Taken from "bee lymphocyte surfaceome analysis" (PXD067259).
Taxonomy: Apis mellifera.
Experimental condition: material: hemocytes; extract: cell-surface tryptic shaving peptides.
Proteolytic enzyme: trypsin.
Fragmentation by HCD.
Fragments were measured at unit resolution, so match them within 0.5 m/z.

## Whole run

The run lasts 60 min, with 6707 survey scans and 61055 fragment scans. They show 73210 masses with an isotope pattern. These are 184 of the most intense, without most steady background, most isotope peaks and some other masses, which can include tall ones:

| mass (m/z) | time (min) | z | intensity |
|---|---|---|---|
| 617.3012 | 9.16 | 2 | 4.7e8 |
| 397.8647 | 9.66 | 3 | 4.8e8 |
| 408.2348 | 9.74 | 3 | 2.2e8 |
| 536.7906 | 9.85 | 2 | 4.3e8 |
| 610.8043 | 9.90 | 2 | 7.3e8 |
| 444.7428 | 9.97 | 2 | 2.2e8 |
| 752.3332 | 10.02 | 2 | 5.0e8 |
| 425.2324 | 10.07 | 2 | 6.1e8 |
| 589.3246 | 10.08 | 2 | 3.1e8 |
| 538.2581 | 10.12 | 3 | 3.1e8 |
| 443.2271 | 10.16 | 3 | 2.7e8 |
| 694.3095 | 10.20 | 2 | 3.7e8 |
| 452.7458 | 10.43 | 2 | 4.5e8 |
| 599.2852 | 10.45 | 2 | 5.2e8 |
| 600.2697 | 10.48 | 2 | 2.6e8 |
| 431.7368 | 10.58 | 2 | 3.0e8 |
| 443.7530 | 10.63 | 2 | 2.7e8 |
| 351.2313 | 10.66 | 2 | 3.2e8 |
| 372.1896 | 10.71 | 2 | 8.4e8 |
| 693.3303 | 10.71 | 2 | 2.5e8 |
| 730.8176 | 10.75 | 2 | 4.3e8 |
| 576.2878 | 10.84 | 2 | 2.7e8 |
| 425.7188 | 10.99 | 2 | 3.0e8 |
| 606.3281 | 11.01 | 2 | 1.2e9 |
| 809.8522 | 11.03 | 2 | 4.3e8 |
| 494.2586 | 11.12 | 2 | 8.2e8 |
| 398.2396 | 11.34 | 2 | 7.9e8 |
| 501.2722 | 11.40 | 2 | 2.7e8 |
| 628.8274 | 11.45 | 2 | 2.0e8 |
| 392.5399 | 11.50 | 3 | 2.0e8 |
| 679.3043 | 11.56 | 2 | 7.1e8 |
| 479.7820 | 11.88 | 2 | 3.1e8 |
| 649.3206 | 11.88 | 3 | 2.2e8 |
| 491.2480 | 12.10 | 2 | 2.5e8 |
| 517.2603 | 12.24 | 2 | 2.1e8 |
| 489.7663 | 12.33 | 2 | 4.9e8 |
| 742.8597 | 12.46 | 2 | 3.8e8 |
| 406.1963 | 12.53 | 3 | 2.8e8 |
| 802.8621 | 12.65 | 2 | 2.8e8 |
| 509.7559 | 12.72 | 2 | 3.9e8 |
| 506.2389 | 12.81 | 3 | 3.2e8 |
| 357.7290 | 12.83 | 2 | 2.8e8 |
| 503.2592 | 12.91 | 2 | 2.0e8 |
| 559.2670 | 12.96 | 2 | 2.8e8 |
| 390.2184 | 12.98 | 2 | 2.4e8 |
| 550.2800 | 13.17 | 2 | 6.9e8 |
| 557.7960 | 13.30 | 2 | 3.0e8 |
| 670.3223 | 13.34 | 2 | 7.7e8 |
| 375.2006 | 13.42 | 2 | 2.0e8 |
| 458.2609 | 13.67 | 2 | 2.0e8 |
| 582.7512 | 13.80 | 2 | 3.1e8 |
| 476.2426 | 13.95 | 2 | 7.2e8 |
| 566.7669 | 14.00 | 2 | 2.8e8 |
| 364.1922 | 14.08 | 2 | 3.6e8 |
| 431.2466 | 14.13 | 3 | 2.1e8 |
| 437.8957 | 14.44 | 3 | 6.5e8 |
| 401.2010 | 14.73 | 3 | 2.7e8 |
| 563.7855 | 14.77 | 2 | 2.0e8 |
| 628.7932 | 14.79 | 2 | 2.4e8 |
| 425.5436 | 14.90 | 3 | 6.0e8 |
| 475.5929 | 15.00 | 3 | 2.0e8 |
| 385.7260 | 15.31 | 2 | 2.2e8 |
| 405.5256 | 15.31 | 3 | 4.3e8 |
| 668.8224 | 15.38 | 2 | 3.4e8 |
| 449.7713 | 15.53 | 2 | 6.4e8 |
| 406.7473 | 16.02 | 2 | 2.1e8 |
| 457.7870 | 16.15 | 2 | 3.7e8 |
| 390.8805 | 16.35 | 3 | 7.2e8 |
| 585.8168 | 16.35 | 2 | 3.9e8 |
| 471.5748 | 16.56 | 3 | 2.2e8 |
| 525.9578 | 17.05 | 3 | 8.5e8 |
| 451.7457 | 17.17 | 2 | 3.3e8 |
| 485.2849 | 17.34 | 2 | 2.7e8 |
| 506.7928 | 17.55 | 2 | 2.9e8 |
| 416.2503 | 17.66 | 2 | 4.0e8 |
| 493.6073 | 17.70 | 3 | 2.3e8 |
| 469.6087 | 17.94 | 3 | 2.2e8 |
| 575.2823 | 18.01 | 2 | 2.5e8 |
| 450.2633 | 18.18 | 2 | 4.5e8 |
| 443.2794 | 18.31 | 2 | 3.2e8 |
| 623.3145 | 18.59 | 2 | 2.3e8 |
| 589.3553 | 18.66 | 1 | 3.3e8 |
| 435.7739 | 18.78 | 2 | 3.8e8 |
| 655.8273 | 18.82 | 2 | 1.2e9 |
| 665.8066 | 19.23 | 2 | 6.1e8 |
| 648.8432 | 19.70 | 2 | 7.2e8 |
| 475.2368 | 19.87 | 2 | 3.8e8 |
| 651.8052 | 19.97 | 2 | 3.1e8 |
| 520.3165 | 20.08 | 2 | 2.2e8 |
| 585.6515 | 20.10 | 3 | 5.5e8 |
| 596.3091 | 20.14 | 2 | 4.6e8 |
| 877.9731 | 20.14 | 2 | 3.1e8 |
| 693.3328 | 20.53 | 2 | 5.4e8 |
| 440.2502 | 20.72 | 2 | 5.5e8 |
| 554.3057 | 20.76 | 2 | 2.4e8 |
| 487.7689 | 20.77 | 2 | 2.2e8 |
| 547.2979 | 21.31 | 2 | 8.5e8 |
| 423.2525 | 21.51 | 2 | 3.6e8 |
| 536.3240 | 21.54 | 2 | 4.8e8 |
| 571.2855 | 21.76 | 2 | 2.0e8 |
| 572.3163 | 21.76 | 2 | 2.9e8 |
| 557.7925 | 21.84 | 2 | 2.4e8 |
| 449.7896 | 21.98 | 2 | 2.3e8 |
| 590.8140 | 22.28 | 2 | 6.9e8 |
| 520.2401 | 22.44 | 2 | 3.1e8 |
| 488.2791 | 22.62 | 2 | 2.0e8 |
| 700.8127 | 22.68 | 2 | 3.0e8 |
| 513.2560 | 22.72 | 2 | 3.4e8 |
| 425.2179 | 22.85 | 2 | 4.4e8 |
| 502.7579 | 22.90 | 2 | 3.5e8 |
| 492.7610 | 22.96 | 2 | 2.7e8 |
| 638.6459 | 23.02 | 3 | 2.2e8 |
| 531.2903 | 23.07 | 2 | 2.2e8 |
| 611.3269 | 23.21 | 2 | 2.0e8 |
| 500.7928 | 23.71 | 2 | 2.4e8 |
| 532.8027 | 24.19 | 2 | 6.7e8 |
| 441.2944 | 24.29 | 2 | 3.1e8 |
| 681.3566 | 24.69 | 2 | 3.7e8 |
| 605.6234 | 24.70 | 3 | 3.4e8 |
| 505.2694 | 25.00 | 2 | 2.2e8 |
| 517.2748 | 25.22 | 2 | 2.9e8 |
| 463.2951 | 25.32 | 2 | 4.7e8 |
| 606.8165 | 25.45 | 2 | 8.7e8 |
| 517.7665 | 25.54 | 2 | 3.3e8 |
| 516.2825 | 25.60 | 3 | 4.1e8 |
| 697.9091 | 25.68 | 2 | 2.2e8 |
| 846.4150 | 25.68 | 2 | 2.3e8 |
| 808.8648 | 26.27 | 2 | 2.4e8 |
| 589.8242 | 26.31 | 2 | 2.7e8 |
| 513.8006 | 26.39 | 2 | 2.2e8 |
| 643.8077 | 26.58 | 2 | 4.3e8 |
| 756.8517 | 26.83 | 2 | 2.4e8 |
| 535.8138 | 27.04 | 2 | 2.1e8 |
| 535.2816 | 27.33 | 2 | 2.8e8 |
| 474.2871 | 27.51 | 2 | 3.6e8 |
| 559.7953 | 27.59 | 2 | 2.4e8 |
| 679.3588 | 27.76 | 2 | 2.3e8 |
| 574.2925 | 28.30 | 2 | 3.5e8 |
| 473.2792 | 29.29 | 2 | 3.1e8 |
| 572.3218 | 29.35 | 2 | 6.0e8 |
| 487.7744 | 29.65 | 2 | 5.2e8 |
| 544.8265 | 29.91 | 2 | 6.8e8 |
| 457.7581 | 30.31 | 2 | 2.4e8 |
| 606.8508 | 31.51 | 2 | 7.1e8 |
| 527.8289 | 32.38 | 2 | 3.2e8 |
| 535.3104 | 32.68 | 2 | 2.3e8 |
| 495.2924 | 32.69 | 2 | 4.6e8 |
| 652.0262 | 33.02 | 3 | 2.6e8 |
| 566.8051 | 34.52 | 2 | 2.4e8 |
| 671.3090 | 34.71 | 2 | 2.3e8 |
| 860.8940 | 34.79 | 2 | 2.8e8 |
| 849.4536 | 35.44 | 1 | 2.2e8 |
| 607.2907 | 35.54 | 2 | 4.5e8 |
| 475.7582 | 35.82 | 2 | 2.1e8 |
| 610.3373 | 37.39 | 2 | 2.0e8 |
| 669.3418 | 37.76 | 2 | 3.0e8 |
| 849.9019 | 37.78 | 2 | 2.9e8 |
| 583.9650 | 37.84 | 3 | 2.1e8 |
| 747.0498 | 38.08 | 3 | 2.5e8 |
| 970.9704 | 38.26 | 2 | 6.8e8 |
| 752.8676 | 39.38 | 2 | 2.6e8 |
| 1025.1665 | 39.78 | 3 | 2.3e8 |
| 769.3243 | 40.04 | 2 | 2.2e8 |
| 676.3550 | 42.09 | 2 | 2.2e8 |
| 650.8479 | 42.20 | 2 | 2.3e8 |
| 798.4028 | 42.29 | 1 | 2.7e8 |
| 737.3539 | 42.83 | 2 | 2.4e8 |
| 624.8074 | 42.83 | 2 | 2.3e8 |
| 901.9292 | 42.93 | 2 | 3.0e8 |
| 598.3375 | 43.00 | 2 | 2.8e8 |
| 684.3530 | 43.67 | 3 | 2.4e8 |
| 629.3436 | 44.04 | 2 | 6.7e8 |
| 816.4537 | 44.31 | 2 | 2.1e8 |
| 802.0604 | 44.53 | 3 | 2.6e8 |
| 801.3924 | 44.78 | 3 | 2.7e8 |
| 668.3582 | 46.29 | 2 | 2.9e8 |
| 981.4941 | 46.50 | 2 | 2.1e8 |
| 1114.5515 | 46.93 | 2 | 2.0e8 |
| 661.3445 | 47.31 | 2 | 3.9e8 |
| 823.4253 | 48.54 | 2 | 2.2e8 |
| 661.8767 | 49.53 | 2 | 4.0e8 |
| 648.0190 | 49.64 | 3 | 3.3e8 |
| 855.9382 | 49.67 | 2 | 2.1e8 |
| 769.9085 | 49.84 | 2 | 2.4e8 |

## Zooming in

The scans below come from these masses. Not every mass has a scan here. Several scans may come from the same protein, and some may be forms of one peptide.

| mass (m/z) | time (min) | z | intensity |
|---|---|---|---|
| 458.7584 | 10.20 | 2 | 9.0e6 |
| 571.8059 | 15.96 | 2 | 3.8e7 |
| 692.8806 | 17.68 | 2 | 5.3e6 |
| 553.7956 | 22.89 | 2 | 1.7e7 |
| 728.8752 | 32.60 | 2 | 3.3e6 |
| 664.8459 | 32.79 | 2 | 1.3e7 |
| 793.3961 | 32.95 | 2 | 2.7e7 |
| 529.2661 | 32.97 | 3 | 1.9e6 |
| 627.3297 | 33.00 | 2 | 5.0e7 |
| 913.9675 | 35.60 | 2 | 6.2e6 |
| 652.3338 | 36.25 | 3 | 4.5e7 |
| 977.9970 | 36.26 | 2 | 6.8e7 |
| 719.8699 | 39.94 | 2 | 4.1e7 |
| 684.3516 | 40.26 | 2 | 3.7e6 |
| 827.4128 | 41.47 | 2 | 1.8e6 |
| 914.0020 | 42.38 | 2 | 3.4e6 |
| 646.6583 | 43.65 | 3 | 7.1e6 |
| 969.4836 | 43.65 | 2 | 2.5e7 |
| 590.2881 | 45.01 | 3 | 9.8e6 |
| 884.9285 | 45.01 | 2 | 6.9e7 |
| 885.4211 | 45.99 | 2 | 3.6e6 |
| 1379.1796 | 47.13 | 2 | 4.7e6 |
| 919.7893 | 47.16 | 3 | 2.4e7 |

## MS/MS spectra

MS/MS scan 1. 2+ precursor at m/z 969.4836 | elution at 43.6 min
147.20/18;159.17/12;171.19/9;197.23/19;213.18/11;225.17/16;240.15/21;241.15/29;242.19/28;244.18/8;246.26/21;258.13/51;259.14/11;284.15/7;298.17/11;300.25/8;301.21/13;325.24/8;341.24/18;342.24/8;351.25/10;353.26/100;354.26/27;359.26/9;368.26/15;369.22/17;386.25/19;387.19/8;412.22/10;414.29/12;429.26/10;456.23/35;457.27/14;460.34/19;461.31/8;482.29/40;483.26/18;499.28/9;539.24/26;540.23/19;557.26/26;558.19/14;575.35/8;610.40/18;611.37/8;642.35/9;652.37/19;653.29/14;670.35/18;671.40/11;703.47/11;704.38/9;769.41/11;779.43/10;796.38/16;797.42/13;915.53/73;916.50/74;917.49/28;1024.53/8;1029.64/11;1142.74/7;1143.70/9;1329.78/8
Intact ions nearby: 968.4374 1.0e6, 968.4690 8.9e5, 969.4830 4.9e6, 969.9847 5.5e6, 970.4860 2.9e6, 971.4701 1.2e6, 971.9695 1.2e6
What each peak is: 147.20 y1, 159.17 imm. W, 197.23 a2, 225.17 b2, 246.26 y2, 325.24 a3, 341.24 y3-H2O, 353.26 b3, 354.26 b3 isotope, 359.26 y3, 460.34 y4, 482.29 b4, 575.35 y5, 610.40 b5, 611.37 b5 isotope, 703.47 y6, 779.43 b6-NH3, 796.38 b6, 915.53 y8, 1142.74 y10
Interpretation: (-17.03)-QIQEQWNIPDQDTIVK, probability 99%
Protein: Apolipophorin-III-like protein (A4, A0A8U1C068)

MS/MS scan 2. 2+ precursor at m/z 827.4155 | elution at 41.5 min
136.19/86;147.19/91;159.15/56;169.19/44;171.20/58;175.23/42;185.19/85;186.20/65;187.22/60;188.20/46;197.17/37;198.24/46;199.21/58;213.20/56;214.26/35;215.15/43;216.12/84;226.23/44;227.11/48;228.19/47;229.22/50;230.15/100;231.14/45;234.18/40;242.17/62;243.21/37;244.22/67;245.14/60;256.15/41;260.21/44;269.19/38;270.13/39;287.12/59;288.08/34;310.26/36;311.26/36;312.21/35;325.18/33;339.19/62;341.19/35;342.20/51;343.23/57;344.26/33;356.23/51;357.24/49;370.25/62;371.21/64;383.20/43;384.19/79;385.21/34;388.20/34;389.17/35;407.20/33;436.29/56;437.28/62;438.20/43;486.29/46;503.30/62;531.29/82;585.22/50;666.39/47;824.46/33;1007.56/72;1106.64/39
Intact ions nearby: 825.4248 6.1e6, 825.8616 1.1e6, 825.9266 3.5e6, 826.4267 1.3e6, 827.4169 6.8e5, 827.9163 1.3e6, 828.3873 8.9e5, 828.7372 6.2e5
What each peak is: 136.19 imm. Y, 147.19 y1, 216.12 b2, 242.17 y2-H2O, 260.21 y2, 269.19 b3-H2O, 287.12 b3, 383.20 b4-H2O, 666.39 y5, 1007.56 y8, 1106.64 y9
Interpretation: QSANFVNNIQDYIK, probability 99%
Protein: Apolipophorin-III-like protein (A4, A0A8U1C068)

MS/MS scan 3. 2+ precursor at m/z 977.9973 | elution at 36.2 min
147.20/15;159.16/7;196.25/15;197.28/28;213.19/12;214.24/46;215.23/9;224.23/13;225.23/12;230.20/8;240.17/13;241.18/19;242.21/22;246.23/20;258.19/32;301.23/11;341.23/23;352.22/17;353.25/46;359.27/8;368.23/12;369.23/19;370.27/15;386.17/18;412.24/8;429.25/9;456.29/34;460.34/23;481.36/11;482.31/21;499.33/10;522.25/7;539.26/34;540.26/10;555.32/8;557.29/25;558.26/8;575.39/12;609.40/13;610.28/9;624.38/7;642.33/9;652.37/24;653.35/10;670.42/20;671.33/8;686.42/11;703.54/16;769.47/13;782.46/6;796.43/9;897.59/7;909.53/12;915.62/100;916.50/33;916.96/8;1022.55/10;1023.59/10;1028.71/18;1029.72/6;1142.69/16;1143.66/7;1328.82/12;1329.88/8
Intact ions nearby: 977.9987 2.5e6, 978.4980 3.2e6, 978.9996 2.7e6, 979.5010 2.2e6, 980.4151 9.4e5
Compared with scan 1, this peptide measures about 17.03 Da heavier. Recurring here: scan 1's y1, y2, y3, y4, y5, y6, y8 and y10. Moved by the same mass: that scan's b2 to 242.21, b3 to 370.27, b4 to 499.33.
What each peak is: 147.20 y1, 159.16 imm. W, 214.24 a2, 224.23 b2-H2O, 242.21 b2, 246.23 y2, 341.23 y3-H2O, 352.22 b3-H2O, 353.25 b3-NH3, 359.27 y3, 370.27 b3, 460.34 y4, 481.36 b4-H2O, 482.31 b4-NH3, 499.33 b4, 575.39 y5, 609.40 b5-H2O, 686.42 y6-NH3, 703.54 y6, 796.43 b6-NH3, 897.59 y8-H2O, 909.53 b7-H2O, 915.62 y8, 916.50 y8 isotope, 1022.55 b8-H2O, 1028.71 y9, 1029.72 y9 isotope, 1142.69 y10, 1143.66 y10 isotope, 1328.82 y11, 1329.88 y11 isotope
Interpretation: QIQEQWNIPDQDTIVK, probability 99%
Protein: Apolipophorin-III-like protein (A4, A0A8U1C068)

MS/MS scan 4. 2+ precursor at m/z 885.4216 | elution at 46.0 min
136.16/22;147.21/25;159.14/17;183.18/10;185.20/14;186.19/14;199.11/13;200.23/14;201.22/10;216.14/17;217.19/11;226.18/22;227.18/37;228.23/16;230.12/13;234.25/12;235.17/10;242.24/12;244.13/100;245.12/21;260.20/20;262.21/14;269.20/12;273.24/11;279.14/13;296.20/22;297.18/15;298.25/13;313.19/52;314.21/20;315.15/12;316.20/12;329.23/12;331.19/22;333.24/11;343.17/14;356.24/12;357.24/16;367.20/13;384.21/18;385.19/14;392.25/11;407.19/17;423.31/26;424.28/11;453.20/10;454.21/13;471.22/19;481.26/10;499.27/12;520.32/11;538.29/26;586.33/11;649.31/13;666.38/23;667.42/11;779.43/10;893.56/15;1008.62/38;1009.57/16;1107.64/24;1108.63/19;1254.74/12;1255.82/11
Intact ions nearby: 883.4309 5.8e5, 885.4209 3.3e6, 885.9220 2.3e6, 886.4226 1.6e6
Compared with scan 2, the neutral mass is about 116.01 Da heavier. The peaks in common include scan 2's y1, y2 and y5.
What each peak is: 136.16 imm. Y, 147.21 y1, 216.14 a2, 226.18 b2-H2O, 227.18 b2-NH3, 242.24 y2-H2O, 244.13 b2, 260.20 y2, 313.19 b3-H2O, 331.19 b3, 384.21 b4-H2O, 423.31 y3, 499.27 b5-NH3, 520.32 y4-H2O, 538.29 y4, 666.38 y5, 667.42 y5 isotope, 779.43 y6, 893.56 y7, 1008.62 y8, 1009.57 y8 isotope, 1107.64 y9, 1108.63 y9 isotope, 1254.74 y10, 1255.82 y10 isotope
Interpretation: DQSANFVN(+0.98)NIQDYIK, probability 90%; alternatively DQSANFVNN(+0.98)IQDYIK, probability 10%
Protein: Apolipophorin-III-like protein (A4, A0A8U1C068)

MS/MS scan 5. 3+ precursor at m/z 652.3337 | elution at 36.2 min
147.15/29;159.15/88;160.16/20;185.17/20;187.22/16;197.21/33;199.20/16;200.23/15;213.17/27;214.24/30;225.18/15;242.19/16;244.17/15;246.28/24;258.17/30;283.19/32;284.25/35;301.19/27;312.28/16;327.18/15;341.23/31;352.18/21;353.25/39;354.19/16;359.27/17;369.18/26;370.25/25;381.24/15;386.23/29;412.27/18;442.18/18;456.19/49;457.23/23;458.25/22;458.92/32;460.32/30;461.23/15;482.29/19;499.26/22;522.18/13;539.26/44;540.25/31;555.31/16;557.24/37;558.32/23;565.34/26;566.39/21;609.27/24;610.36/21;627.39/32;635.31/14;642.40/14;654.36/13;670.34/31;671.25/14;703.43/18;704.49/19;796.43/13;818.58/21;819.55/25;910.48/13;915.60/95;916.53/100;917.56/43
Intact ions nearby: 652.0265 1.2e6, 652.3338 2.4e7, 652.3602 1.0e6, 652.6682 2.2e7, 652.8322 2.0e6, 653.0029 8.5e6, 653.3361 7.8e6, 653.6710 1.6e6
The same neutral mass as scan 3, at another charge and at about the same time. Shared peaks include that scan's b2, b4, y1, y2, y3, y4, y6 and y8.
What each peak is: 147.15 y1, 159.15 imm. W, 214.24 a2, 225.18 b2-NH3, 242.19 b2, 246.28 y2, 341.23 y3-H2O, 352.18 b3-H2O or y6++, 353.25 b3-NH3, 359.27 y3, 460.32 y4, 482.29 b4-NH3, 499.26 b4, 609.27 b5-H2O, 627.39 b5, 703.43 y6, 796.43 b6-NH3, 818.58 y7, 910.48 b7-NH3, 915.60 y8
Interpretation: QIQEQWNIPDQDTIVK, probability 99%
Protein: Apolipophorin-III-like protein (A4, A0A8U1C068)

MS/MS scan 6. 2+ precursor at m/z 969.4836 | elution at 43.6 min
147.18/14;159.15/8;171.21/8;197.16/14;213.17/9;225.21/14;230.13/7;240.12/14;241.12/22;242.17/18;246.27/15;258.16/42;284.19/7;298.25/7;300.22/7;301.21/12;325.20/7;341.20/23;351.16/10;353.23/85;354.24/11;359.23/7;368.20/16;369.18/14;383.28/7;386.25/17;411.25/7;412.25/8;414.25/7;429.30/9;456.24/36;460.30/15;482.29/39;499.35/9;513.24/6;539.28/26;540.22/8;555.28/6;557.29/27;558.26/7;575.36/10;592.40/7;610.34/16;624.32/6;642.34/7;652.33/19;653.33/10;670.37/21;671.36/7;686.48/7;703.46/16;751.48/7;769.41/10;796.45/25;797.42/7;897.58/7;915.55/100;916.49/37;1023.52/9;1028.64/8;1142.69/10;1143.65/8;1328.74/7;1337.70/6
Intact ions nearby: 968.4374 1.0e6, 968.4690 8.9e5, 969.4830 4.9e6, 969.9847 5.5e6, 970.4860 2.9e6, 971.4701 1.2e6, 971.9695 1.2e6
Same precursor as scan 1 and at about the same time. The peaks in common include that scan's y1, y2, y3, y4, y5, y6, y8 and y10.
What each peak is: 147.18 y1, 159.15 imm. W, 197.16 a2, 225.21 b2, 246.27 y2, 325.20 a3, 353.23 b3, 354.24 b3 isotope, 359.23 y3, 460.30 y4, 482.29 b4, 575.36 y5, 592.40 b5-H2O, 610.34 b5, 686.48 y6-NH3, 703.46 y6, 796.45 b6, 797.42 b6 isotope, 897.58 y8-H2O, 915.55 y8, 916.49 y8 isotope, 1023.52 b8, 1028.64 y9, 1142.69 y10, 1143.65 y10 isotope, 1328.74 y11
Interpretation: (-17.03)-QIQEQWNIPDQDTIVK, probability 99%
Protein: Apolipophorin-III-like protein (A4, A0A8U1C068)

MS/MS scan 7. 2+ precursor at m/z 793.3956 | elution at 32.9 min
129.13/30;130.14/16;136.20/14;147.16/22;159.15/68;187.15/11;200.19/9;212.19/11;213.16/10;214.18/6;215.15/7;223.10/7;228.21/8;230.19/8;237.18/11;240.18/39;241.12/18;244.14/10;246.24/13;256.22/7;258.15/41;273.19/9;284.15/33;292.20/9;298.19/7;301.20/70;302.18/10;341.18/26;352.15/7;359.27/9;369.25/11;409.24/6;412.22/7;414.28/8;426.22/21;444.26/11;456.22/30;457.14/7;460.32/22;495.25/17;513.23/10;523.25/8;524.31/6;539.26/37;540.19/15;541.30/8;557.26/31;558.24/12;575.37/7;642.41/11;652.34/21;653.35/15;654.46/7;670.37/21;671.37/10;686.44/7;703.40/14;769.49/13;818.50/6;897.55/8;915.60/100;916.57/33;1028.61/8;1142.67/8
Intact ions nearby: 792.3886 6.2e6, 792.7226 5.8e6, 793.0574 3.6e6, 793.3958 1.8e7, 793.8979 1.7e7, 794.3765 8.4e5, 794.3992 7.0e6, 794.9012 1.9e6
Against scan 5, this peptide measures about 369.20 Da lighter. Shared peaks include that scan's y1, y2, y3, y4, y6, y7 and y8. Shifted by that mass: scan 5's b5 to 258.15 (b2 here).
What each peak is: 129.13 y1-H2O, 147.16 y1, 159.15 imm. W, 228.21 y2-H2O, 230.19 a2, 240.18 b2-H2O, 246.24 y2, 258.15 b2, 352.15 y6++, 359.27 y3, 426.22 b3-H2O, 444.26 b3, 460.32 y4, 558.24 b4, 575.37 y5, 671.37 b5, 686.44 y6-NH3, 703.40 y6, 818.50 y7, 897.55 y8-H2O, 915.60 y8, 916.57 y8 isotope, 1028.61 y9, 1142.67 y10
Interpretation: EQWNIPDQDTIVK, probability 99%
Protein: Apolipophorin-III-like protein (A4, A0A8U1C068)

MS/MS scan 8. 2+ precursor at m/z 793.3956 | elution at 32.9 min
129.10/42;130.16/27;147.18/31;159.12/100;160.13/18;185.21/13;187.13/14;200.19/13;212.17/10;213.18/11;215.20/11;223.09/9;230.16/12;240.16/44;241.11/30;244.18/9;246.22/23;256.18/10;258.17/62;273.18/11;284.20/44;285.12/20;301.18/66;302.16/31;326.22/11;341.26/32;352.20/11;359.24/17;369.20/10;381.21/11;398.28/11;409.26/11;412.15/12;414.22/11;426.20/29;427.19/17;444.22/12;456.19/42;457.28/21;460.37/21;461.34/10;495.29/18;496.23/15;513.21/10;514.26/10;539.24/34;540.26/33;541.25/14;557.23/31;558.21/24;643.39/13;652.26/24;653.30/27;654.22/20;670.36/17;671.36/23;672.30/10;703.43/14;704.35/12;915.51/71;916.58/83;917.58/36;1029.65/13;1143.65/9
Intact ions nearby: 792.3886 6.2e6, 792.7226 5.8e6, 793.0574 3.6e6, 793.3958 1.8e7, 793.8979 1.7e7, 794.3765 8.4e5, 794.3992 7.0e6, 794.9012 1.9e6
Same precursor as scan 7 and at about the same time. Recurring here: that scan's b5, y1, y2, y3, y4, y6, y6++ and y8.
What each peak is: 129.10 y1-H2O, 147.18 y1, 159.12 imm. W, 230.16 a2, 240.16 b2-H2O, 246.22 y2, 258.17 b2, 341.26 y3-H2O, 352.20 y6++, 359.24 y3, 426.20 b3-H2O, 444.22 b3, 460.37 y4, 643.39 a5, 653.30 b5-H2O, 671.36 b5, 672.30 b5 isotope, 703.43 y6, 915.51 y8
Interpretation: EQWNIPDQDTIVK, probability 98%
Protein: Apolipophorin-III-like protein (A4, A0A8U1C068)

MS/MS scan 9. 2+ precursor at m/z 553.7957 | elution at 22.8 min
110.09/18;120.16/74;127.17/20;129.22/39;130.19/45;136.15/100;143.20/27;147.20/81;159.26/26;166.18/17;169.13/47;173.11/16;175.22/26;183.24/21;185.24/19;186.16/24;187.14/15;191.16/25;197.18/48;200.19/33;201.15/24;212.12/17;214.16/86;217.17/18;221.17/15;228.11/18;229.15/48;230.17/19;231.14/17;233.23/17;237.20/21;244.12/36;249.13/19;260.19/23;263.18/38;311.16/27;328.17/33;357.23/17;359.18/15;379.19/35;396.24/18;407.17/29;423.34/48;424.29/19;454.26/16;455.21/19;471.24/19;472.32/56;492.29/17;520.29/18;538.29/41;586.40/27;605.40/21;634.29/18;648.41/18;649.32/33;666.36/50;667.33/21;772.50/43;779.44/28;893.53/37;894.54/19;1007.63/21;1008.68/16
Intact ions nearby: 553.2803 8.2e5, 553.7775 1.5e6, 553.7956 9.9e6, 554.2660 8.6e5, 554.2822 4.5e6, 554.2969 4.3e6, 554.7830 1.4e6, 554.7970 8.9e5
Compared with scan 2, the neutral mass is about 547.24 Da lighter. Shared peaks include that scan's y1, y2, y5 and y8.
What each peak is: 129.22 y1-H2O, 136.15 imm. Y, 147.20 y1, 186.16 a2, 197.18 b2-NH3, 214.16 b2, 260.19 y2, 311.16 b3-NH3, 328.17 b3, 423.34 y3, 520.29 y4-H2O, 538.29 y4, 648.41 y5-H2O, 666.36 y5, 779.44 y6, 893.53 y7, 894.54 y7 isotope, 1007.63 y8, 1008.68 y8 isotope
Interpretation: VNNIQDYIK, probability 99%
Protein: Apolipophorin-III-like protein (A4, A0A8U1C068)

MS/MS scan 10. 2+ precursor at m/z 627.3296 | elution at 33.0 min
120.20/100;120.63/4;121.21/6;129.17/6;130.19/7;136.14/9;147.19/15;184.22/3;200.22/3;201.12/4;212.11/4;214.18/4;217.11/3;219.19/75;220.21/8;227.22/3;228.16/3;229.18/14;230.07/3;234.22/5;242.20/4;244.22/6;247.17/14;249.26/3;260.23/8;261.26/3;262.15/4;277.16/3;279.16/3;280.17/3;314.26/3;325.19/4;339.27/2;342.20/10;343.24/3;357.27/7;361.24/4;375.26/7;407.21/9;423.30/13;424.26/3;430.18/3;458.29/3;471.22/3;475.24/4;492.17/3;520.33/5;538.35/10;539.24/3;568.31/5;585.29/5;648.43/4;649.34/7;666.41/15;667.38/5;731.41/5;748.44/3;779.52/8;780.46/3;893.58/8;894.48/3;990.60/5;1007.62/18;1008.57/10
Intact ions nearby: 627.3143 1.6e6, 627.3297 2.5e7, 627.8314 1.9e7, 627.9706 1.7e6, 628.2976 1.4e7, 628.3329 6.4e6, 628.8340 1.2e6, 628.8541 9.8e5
Compared with scan 9, this peptide measures about 147.07 Da heavier. The peaks in common include that scan's y1, y2, y3, y4, y5, y6, y7 and y8. Moved by the same mass: that scan's b2 to 361.24 (b3 here), b3 to 475.24 (b4 here).
What each peak is: 129.17 y1-H2O, 130.19 y1-NH3, 136.14 imm. Y, 147.19 y1, 219.19 a2, 229.18 b2-H2O, 242.20 y2-H2O, 247.17 b2, 260.23 y2, 361.24 b3, 423.30 y3, 424.26 y3 isotope, 458.29 b4-NH3, 475.24 b4, 520.33 y4-H2O, 538.35 y4, 539.24 y4 isotope, 648.43 y5-H2O, 649.34 y5-NH3, 666.41 y5, 667.38 y5 isotope, 779.52 y6, 780.46 y6 isotope, 893.58 y7, 894.48 y7 isotope, 990.60 y8-NH3, 1007.62 y8, 1008.57 y8 isotope
Interpretation: FVNNIQDYIK, probability 99%
Protein: Apolipophorin-III-like protein (A4, A0A8U1C068)

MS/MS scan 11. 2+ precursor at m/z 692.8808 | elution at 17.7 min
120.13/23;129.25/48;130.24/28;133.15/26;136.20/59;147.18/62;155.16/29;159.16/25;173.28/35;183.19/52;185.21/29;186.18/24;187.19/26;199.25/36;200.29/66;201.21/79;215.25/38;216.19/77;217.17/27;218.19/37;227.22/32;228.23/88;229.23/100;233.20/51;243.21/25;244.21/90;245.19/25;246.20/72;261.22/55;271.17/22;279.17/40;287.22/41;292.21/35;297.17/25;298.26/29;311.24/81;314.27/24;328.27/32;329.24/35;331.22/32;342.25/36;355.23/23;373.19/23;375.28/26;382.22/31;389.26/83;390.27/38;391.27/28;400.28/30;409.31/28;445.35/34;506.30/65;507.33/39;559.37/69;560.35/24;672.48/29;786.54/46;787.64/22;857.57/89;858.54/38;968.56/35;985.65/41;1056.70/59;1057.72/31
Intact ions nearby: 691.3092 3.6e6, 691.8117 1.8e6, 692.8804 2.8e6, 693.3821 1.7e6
What each peak is: 147.18 y1, 173.28 a2, 183.19 b2-H2O, 201.21 b2, 218.19 y2, 311.24 b3-H2O, 314.27 y3-NH3, 329.24 b3, 331.22 y3, 400.28 b4, 445.35 y4, 559.37 y5, 560.35 y5 isotope, 672.48 y6, 786.54 y7, 787.64 y7 isotope, 857.57 y8, 858.54 y8 isotope, 985.65 y9, 1056.70 y10, 1057.72 y10 isotope
Interpretation: ISQAQANINNLAK, probability 99%
Protein: Apolipophorin-III-like protein (A4, A0A8U1C068)

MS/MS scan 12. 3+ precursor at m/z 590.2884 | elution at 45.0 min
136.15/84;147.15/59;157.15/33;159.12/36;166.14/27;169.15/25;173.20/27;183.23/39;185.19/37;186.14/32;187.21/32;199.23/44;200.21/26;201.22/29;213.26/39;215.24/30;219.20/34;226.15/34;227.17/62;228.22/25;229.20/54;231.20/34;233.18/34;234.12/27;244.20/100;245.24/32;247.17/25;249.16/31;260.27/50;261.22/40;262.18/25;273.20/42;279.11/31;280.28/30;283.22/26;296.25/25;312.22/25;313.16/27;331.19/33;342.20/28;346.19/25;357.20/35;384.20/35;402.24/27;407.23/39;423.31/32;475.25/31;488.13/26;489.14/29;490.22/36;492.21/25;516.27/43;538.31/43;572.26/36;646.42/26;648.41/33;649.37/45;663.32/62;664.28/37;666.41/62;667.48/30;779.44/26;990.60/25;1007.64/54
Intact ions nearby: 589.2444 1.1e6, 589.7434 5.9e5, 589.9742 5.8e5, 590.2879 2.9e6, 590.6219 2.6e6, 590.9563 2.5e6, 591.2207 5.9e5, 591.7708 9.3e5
Compared with scan 4, this peptide measures about 0.99 Da lighter. Recurring here: that scan's b2, b3, y1, y2, y3, y4, y5 and y6.
What each peak is: 136.15 imm. Y, 147.15 y1, 166.14 b3++, 226.15 b2-H2O, 244.20 b2, 260.27 y2, 313.16 b3-H2O, 331.19 b3, 384.20 b4-H2O, 402.24 b4, 423.31 y3, 516.27 b5, 538.31 y4, 663.32 b6, 666.41 y5, 667.48 y5 isotope, 779.44 y6, 990.60 y8-NH3 or b9, 1007.64 y8
Interpretation: DQSANFVNNIQDYIK, probability 99%
Protein: Apolipophorin-III-like protein (A4, A0A8U1C068)

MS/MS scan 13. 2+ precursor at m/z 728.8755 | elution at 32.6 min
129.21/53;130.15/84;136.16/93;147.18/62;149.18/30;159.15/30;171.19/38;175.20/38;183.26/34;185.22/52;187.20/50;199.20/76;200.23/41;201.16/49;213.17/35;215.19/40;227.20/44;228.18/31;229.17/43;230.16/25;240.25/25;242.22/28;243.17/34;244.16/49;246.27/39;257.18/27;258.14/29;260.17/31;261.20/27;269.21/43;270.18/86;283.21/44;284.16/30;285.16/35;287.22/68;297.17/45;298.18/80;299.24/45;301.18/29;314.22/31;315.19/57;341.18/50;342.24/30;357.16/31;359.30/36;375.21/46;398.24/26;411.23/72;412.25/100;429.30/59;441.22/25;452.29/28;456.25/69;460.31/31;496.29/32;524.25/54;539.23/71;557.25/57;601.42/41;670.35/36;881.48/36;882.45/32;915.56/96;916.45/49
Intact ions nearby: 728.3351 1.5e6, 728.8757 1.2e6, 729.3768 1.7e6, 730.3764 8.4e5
Compared with scan 7, this peptide measures about 129.04 Da lighter. The peaks in common include scan 7's y1, y2, y3, y4 and y8. Moved by the same mass: that scan's b3 to 315.19 (b2 here), b4 to 429.30 (b3 here).
What each peak is: 147.18 y1, 159.15 imm. W, 246.27 y2, 287.22 a2, 297.17 b2-H2O, 315.19 b2, 359.30 y3, 411.23 b3-H2O, 429.30 b3, 460.31 y4, 915.56 y8, 916.45 y8 isotope
Interpretation: QWNIPDQDTIVK, probability 99%
Protein: Apolipophorin-III-like protein (A4, A0A8U1C068)

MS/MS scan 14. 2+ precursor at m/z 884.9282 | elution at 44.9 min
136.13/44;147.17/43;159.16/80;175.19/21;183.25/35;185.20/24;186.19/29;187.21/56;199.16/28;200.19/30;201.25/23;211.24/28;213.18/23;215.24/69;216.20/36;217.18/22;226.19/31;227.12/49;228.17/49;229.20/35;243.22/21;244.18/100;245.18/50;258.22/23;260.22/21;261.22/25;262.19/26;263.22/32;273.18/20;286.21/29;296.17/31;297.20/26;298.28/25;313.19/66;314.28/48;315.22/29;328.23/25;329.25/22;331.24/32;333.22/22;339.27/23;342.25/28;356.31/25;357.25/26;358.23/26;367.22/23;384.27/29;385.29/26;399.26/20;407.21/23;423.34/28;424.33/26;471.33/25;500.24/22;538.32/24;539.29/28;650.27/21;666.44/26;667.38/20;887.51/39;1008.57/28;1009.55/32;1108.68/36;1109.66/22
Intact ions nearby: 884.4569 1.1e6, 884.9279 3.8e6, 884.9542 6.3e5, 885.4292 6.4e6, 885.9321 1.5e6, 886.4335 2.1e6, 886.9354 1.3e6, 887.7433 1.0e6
Same neutral mass as scan 12, in a different charge state and at about the same time. Recurring here: that scan's b2, b3, y1, y2, y3, y4 and y5.
What each peak is: 136.13 imm. Y, 147.17 y1, 226.19 b2-H2O, 227.12 b2-NH3, 243.22 y2-NH3, 244.18 b2, 260.22 y2, 313.19 b3-H2O, 331.24 b3, 384.27 b4-H2O, 423.34 y3, 538.32 y4, 666.44 y5
Interpretation: DQSANFVNNIQDYIK, probability 99%
Protein: Apolipophorin-III-like protein (A4, A0A8U1C068)

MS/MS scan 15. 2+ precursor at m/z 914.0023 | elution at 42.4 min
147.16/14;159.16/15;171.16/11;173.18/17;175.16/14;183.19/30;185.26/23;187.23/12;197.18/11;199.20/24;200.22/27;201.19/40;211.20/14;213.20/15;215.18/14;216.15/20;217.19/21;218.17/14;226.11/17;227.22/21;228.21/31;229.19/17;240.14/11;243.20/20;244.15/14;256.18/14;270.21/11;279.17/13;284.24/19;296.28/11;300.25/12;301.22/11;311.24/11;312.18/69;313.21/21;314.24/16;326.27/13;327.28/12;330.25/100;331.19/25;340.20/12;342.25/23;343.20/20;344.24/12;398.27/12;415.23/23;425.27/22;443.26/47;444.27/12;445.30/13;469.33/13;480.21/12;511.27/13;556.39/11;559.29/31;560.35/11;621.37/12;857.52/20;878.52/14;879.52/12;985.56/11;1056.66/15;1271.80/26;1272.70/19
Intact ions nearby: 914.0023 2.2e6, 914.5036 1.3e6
Compared with scan 11, the neutral mass is about 442.24 Da heavier. The peaks in common include scan 11's b2, y1, y2, y4, y5, y8, y9 and y10.
What each peak is: 147.16 y1, 173.18 a2, 183.19 b2-H2O, 200.22 y2-H2O, 201.19 b2, 218.17 y2, 312.18 b3-H2O, 330.25 b3, 415.23 a4, 425.27 b4-H2O, 443.26 b4, 444.27 b4 isotope, 445.30 y4, 556.39 b5, 559.29 y5, 560.35 y5 isotope, 857.52 y8, 985.56 y9, 1056.66 y10, 1271.80 y12, 1272.70 y12 isotope
Interpretation: LSELISQAQANINNLAK, probability 99%
Protein: Apolipophorin-III-like protein (A4, A0A8U1C068)

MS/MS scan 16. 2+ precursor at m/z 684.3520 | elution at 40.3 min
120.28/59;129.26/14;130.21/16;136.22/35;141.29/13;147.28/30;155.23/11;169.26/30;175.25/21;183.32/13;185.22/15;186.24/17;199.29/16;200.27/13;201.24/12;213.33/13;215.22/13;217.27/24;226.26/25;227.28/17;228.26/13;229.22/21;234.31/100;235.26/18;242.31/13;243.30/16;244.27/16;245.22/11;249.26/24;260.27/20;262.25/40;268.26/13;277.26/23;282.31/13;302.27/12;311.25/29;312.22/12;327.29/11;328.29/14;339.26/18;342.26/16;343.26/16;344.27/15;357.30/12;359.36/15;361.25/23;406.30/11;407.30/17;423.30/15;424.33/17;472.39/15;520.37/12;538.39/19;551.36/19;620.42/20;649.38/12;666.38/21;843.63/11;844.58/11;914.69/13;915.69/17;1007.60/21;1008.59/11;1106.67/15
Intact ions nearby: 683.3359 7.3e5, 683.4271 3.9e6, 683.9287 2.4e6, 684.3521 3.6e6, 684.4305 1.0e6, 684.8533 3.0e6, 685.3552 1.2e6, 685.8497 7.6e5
Relative to scan 10, this peptide measures about 114.04 Da heavier. Shared peaks include scan 10's y1, y2, y3, y4, y5 and y8. Moved by the same mass: that scan's b2 to 361.25 (b3 here).
What each peak is: 120.28 imm. F, 129.26 y1-H2O, 136.22 imm. Y, 147.28 y1, 234.31 a2, 242.31 y2-H2O, 260.27 y2, 262.25 b2, 361.25 b3, 406.30 y3-NH3, 423.30 y3, 520.37 y4-H2O, 538.39 y4, 649.38 y5-NH3, 666.38 y5, 1007.60 y8, 1008.59 y8 isotope, 1106.67 y9
Interpretation: NFVNNIQDYIK, probability 99%
Protein: Apolipophorin-III-like protein (A4, A0A8U1C068)

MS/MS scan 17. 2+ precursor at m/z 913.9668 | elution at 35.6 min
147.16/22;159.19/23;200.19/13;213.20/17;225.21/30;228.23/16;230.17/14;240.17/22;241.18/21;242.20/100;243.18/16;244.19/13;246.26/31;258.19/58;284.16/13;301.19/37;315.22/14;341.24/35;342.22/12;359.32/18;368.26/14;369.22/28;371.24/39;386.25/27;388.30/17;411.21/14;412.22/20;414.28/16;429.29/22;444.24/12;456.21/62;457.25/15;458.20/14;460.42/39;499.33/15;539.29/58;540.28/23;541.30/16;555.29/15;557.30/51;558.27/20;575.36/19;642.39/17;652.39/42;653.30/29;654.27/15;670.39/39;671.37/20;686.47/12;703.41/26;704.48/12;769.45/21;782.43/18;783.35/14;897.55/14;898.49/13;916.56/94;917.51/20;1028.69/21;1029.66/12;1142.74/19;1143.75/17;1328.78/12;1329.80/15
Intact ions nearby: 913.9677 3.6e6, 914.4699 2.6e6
Relative to scan 5, the neutral mass is about 128.06 Da lighter. The peaks in common include scan 5's y1, y2, y3, y4 and y6. Shifted by that mass: that scan's b4 to 371.24 (b3 here), b5 to 499.33 (b4 here).
What each peak is: 147.16 y1, 159.19 imm. W, 225.21 b2-NH3, 228.23 y2-H2O, 242.20 b2, 246.26 y2, 341.24 y3-H2O, 359.32 y3, 371.24 b3, 460.42 y4, 499.33 b4, 575.36 y5, 686.47 y6-NH3, 703.41 y6, 704.48 y6 isotope, 782.43 b6-NH3, 897.55 y8-H2O, 1028.69 y9, 1029.66 y9 isotope, 1142.74 y10, 1143.75 y10 isotope, 1328.78 y11
Interpretation: IQEQWNIPDQDTIVK, probability 99%
Protein: Apolipophorin-III-like protein (A4, A0A8U1C068)

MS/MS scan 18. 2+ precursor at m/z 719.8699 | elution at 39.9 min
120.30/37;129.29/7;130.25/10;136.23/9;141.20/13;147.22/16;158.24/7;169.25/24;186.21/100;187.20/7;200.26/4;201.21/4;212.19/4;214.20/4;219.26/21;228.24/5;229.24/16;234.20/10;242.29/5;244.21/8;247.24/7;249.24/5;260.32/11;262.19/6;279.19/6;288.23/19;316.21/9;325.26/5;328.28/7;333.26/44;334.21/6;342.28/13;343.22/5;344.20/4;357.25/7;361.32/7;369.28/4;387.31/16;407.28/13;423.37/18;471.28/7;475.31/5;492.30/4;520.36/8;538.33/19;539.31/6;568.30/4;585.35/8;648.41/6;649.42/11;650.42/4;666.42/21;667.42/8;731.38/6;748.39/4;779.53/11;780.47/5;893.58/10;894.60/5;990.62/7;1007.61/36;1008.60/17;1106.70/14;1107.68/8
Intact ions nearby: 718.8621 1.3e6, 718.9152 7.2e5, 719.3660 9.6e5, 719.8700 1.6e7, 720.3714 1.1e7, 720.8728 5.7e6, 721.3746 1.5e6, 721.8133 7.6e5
Relative to scan 16, the neutral mass is about 71.04 Da heavier. Shared peaks include scan 16's y1, y2, y3, y4, y5, y8 and y9. Moved by the same mass: scan 16's b2 to 333.26 (b3 here).
What each peak is: 120.30 imm. F, 129.29 y1-H2O, 130.25 y1-NH3, 136.23 imm. Y, 147.22 y1, 158.24 a2, 169.25 b2-NH3, 186.21 b2, 242.29 y2-H2O, 260.32 y2, 316.21 b3-NH3, 333.26 b3, 423.37 y3, 520.36 y4-H2O, 538.33 y4, 539.31 y4 isotope, 648.41 y5-H2O, 649.42 y5-NH3, 650.42 y5-NH3 isotope, 666.42 y5, 667.42 y5 isotope, 779.53 y6, 780.47 y6 isotope, 893.58 y7, 894.60 y7 isotope, 990.62 y8-NH3, 1007.61 y8, 1008.60 y8 isotope, 1106.70 y9, 1107.68 y9 isotope
Interpretation: ANFVNNIQDYIK, probability 99%
Protein: Apolipophorin-III-like protein (A4, A0A8U1C068)

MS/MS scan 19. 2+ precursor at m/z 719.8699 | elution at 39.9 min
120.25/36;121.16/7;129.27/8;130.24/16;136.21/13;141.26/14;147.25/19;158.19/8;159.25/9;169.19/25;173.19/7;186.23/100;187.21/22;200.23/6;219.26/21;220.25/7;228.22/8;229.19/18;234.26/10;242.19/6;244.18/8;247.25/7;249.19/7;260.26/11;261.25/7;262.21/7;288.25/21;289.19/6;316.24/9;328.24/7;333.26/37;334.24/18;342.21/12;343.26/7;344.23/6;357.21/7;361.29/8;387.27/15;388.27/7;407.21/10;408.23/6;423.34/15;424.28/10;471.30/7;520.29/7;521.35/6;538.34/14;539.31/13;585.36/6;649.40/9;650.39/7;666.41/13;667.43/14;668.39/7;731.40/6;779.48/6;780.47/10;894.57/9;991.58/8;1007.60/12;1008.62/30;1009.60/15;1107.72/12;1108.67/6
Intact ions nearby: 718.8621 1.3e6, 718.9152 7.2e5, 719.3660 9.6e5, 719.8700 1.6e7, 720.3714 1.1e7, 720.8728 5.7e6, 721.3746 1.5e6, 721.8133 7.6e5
Same precursor as scan 18 and at about the same time. Shared peaks include that scan's b3, y1, y2, y3, y4, y5, y6 and y8.
What each peak is: 120.25 imm. F, 129.27 y1-H2O, 130.24 y1-NH3, 136.21 imm. Y, 147.25 y1, 158.19 a2, 169.19 b2-NH3, 186.23 b2, 242.19 y2-H2O, 260.26 y2, 316.24 b3-NH3, 333.26 b3, 423.34 y3, 520.29 y4-H2O, 538.34 y4, 649.40 y5-NH3, 666.41 y5, 779.48 y6, 1007.60 y8
Interpretation: ANFVNNIQDYIK, probability 99%
Protein: Apolipophorin-III-like protein (A4, A0A8U1C068)

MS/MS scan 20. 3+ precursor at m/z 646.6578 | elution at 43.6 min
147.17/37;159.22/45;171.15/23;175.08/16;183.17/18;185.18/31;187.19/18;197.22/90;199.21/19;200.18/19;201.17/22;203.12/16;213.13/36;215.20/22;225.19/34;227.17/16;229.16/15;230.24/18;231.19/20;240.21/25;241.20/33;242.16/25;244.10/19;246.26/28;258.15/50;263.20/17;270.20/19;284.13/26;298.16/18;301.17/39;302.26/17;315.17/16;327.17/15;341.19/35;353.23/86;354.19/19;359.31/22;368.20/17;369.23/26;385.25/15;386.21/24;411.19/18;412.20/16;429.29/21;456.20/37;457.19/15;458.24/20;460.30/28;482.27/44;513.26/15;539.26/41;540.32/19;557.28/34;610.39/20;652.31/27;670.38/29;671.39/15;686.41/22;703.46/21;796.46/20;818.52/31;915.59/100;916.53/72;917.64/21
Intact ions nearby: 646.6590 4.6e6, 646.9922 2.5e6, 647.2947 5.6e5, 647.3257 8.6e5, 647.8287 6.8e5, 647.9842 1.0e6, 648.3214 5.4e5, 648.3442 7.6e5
Same neutral mass as scan 1, at another charge and at about the same time. The peaks in common include that scan's b5, b6, y1, y2, y3, y4, y6 and y8.
What each peak is: 147.17 y1, 159.22 imm. W, 197.22 a2, 225.19 b2, 246.26 y2, 353.23 b3, 354.19 b3 isotope, 359.31 y3, 458.24 y8++, 460.30 y4, 482.27 b4, 610.39 b5, 686.41 y6-NH3, 703.46 y6, 796.46 b6, 818.52 y7, 915.59 y8, 916.53 y8 isotope
Interpretation: (-17.03)-QIQEQWNIPDQDTIVK, probability 99%
Protein: Apolipophorin-III-like protein (A4, A0A8U1C068)

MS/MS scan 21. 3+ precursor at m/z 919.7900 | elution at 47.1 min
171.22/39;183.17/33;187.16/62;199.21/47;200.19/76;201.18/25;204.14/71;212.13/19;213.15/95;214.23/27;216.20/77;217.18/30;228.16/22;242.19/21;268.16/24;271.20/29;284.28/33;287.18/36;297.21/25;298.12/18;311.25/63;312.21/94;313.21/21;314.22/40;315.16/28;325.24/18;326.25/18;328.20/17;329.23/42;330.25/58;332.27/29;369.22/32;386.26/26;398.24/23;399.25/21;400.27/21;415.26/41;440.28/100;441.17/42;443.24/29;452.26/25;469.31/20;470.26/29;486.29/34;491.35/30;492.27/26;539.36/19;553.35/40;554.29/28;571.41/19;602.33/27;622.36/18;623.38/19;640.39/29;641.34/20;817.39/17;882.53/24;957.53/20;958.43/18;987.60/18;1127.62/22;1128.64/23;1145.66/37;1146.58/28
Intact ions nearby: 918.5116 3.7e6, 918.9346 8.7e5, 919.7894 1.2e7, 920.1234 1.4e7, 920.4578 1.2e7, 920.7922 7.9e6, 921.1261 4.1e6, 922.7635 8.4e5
What each peak is: 171.22 b2, 204.14 y2, 268.16 b3, 314.22 y3-H2O, 332.27 y3, 369.22 b4, 386.26 y4-NH3, 539.36 b6-H2O, 640.39 b7-H2O, 957.53 b19++, 987.60 b10, 1127.62 b12-H2O, 1128.64 b12-NH3, 1145.66 b12, 1146.58 b12 isotope
Interpretation: VAPTSTTNSQGTPDVQLSELISQAQAN, probability 90%
Protein: Apolipophorin-III-like protein (A4, A0A8U1C068)

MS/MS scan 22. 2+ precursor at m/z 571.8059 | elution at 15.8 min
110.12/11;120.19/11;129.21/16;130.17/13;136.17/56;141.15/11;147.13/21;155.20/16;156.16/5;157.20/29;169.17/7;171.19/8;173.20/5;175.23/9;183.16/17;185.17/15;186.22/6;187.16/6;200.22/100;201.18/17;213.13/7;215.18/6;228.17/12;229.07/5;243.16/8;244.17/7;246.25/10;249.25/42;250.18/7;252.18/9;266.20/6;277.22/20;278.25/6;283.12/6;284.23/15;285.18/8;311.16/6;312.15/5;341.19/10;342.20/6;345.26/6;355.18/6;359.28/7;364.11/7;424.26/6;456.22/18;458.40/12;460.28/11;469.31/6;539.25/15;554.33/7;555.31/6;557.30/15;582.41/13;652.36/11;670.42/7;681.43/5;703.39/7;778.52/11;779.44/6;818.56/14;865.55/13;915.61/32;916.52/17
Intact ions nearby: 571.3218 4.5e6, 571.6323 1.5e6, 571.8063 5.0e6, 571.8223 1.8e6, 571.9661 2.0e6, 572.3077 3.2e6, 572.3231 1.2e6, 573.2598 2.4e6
Relative to scan 13, the neutral mass is about 314.14 Da lighter. Shared peaks include that scan's y1, y2, y3, y4 and y8.
What each peak is: 129.21 y1-H2O, 147.13 y1, 200.22 a2, 228.17 b2, 246.25 y2, 341.19 y3-H2O, 359.28 y3, 458.40 y8++, 460.28 y4, 557.30 y5-H2O, 703.39 y6, 818.56 y7, 915.61 y8, 916.52 y8 isotope
Interpretation: NIPDQDTIVK, probability 99%
Protein: Apolipophorin-III-like protein (A4, A0A8U1C068)

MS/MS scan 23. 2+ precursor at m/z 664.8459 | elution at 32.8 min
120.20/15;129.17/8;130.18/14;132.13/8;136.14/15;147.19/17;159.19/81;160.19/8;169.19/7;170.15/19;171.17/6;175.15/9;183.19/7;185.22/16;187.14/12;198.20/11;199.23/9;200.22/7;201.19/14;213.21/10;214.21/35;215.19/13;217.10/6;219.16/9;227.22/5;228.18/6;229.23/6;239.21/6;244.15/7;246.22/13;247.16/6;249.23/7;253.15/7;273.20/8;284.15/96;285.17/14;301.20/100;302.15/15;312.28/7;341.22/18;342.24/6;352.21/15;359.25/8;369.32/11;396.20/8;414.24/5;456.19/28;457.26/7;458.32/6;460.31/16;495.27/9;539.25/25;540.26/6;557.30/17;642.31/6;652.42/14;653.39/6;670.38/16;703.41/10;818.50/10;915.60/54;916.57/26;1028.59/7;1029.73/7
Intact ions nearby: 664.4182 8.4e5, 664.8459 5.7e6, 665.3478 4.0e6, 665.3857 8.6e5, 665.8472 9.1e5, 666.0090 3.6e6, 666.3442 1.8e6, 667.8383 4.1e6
Relative to scan 13, the neutral mass is about 128.06 Da lighter. Recurring here: scan 13's y1, y2, y3, y4 and y8. Moved by the same mass: scan 13's b3 to 301.20 (b2 here).
What each peak is: 129.17 y1-H2O, 130.18 y1-NH3, 147.19 y1, 228.18 y2-H2O, 229.23 y2-NH3, 246.22 y2, 273.20 a2, 284.15 b2-NH3, 301.20 b2, 341.22 y3-H2O, 352.21 y6++, 359.25 y3, 396.20 b3-H2O, 414.24 b3, 460.31 y4, 703.41 y6, 818.50 y7, 915.60 y8, 916.57 y8 isotope, 1028.59 y9
Interpretation: WNIPDQDTIVK, probability 99%
Protein: Apolipophorin-III-like protein (A4, A0A8U1C068)

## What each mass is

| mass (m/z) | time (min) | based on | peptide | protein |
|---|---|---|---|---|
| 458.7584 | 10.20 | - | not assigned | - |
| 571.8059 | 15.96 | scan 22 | NIPDQDTIVK | Apolipophorin-III-like protein (A0A8U1C068) |
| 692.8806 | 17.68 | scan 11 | ISQAQANINNLAK | Apolipophorin-III-like protein (A0A8U1C068) |
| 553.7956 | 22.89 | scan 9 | VNNIQDYIK | Apolipophorin-III-like protein (A0A8U1C068) |
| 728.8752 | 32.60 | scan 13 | QWNIPDQDTIVK | Apolipophorin-III-like protein (A0A8U1C068) |
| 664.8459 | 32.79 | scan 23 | WNIPDQDTIVK | Apolipophorin-III-like protein (A0A8U1C068) |
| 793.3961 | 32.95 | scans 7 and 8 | EQWNIPDQDTIVK | Apolipophorin-III-like protein (A0A8U1C068) |
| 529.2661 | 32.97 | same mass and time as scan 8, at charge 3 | EQWNIPDQDTIVK | Apolipophorin-III-like protein (A0A8U1C068) |
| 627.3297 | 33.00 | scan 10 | FVNNIQDYIK | Apolipophorin-III-like protein (A0A8U1C068) |
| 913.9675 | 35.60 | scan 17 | IQEQWNIPDQDTIVK | Apolipophorin-III-like protein (A0A8U1C068) |
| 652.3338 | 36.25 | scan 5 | QIQEQWNIPDQDTIVK | Apolipophorin-III-like protein (A0A8U1C068) |
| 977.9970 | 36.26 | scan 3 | QIQEQWNIPDQDTIVK | Apolipophorin-III-like protein (A0A8U1C068) |
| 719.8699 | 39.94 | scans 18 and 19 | ANFVNNIQDYIK | Apolipophorin-III-like protein (A0A8U1C068) |
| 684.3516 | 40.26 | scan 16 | NFVNNIQDYIK | Apolipophorin-III-like protein (A0A8U1C068) |
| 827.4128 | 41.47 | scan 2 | QSANFVNNIQDYIK | Apolipophorin-III-like protein (A0A8U1C068) |
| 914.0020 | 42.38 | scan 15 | LSELISQAQANINNLAK | Apolipophorin-III-like protein (A0A8U1C068) |
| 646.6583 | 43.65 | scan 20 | (-17.03)-QIQEQWNIPDQDTIVK | Apolipophorin-III-like protein (A0A8U1C068) |
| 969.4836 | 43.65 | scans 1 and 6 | (-17.03)-QIQEQWNIPDQDTIVK | Apolipophorin-III-like protein (A0A8U1C068) |
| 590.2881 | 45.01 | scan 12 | DQSANFVNNIQDYIK | Apolipophorin-III-like protein (A0A8U1C068) |
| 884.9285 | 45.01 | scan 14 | DQSANFVNNIQDYIK | Apolipophorin-III-like protein (A0A8U1C068) |
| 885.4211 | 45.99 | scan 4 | DQSANFVN(+0.98)NIQDYIK (site uncertain) | Apolipophorin-III-like protein (A0A8U1C068) |
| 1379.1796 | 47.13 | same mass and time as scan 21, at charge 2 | VAPTSTTNSQGTPDVQLSELISQAQAN | Apolipophorin-III-like protein (A0A8U1C068) |
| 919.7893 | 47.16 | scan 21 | VAPTSTTNSQGTPDVQLSELISQAQAN | Apolipophorin-III-like protein (A0A8U1C068) |

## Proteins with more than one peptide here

- Scans 1, 2, 3, 4, 5, 6, 7, 8, 9, 10, 11, 12, 13, 14, 15, 16, 17, 18, 19, 20, 21, 22 and 23: 15 peptides of Apolipophorin-III-like protein (A4, A0A8U1C068). These scans cover residues 19-67 and 71-85 of its 193 residues.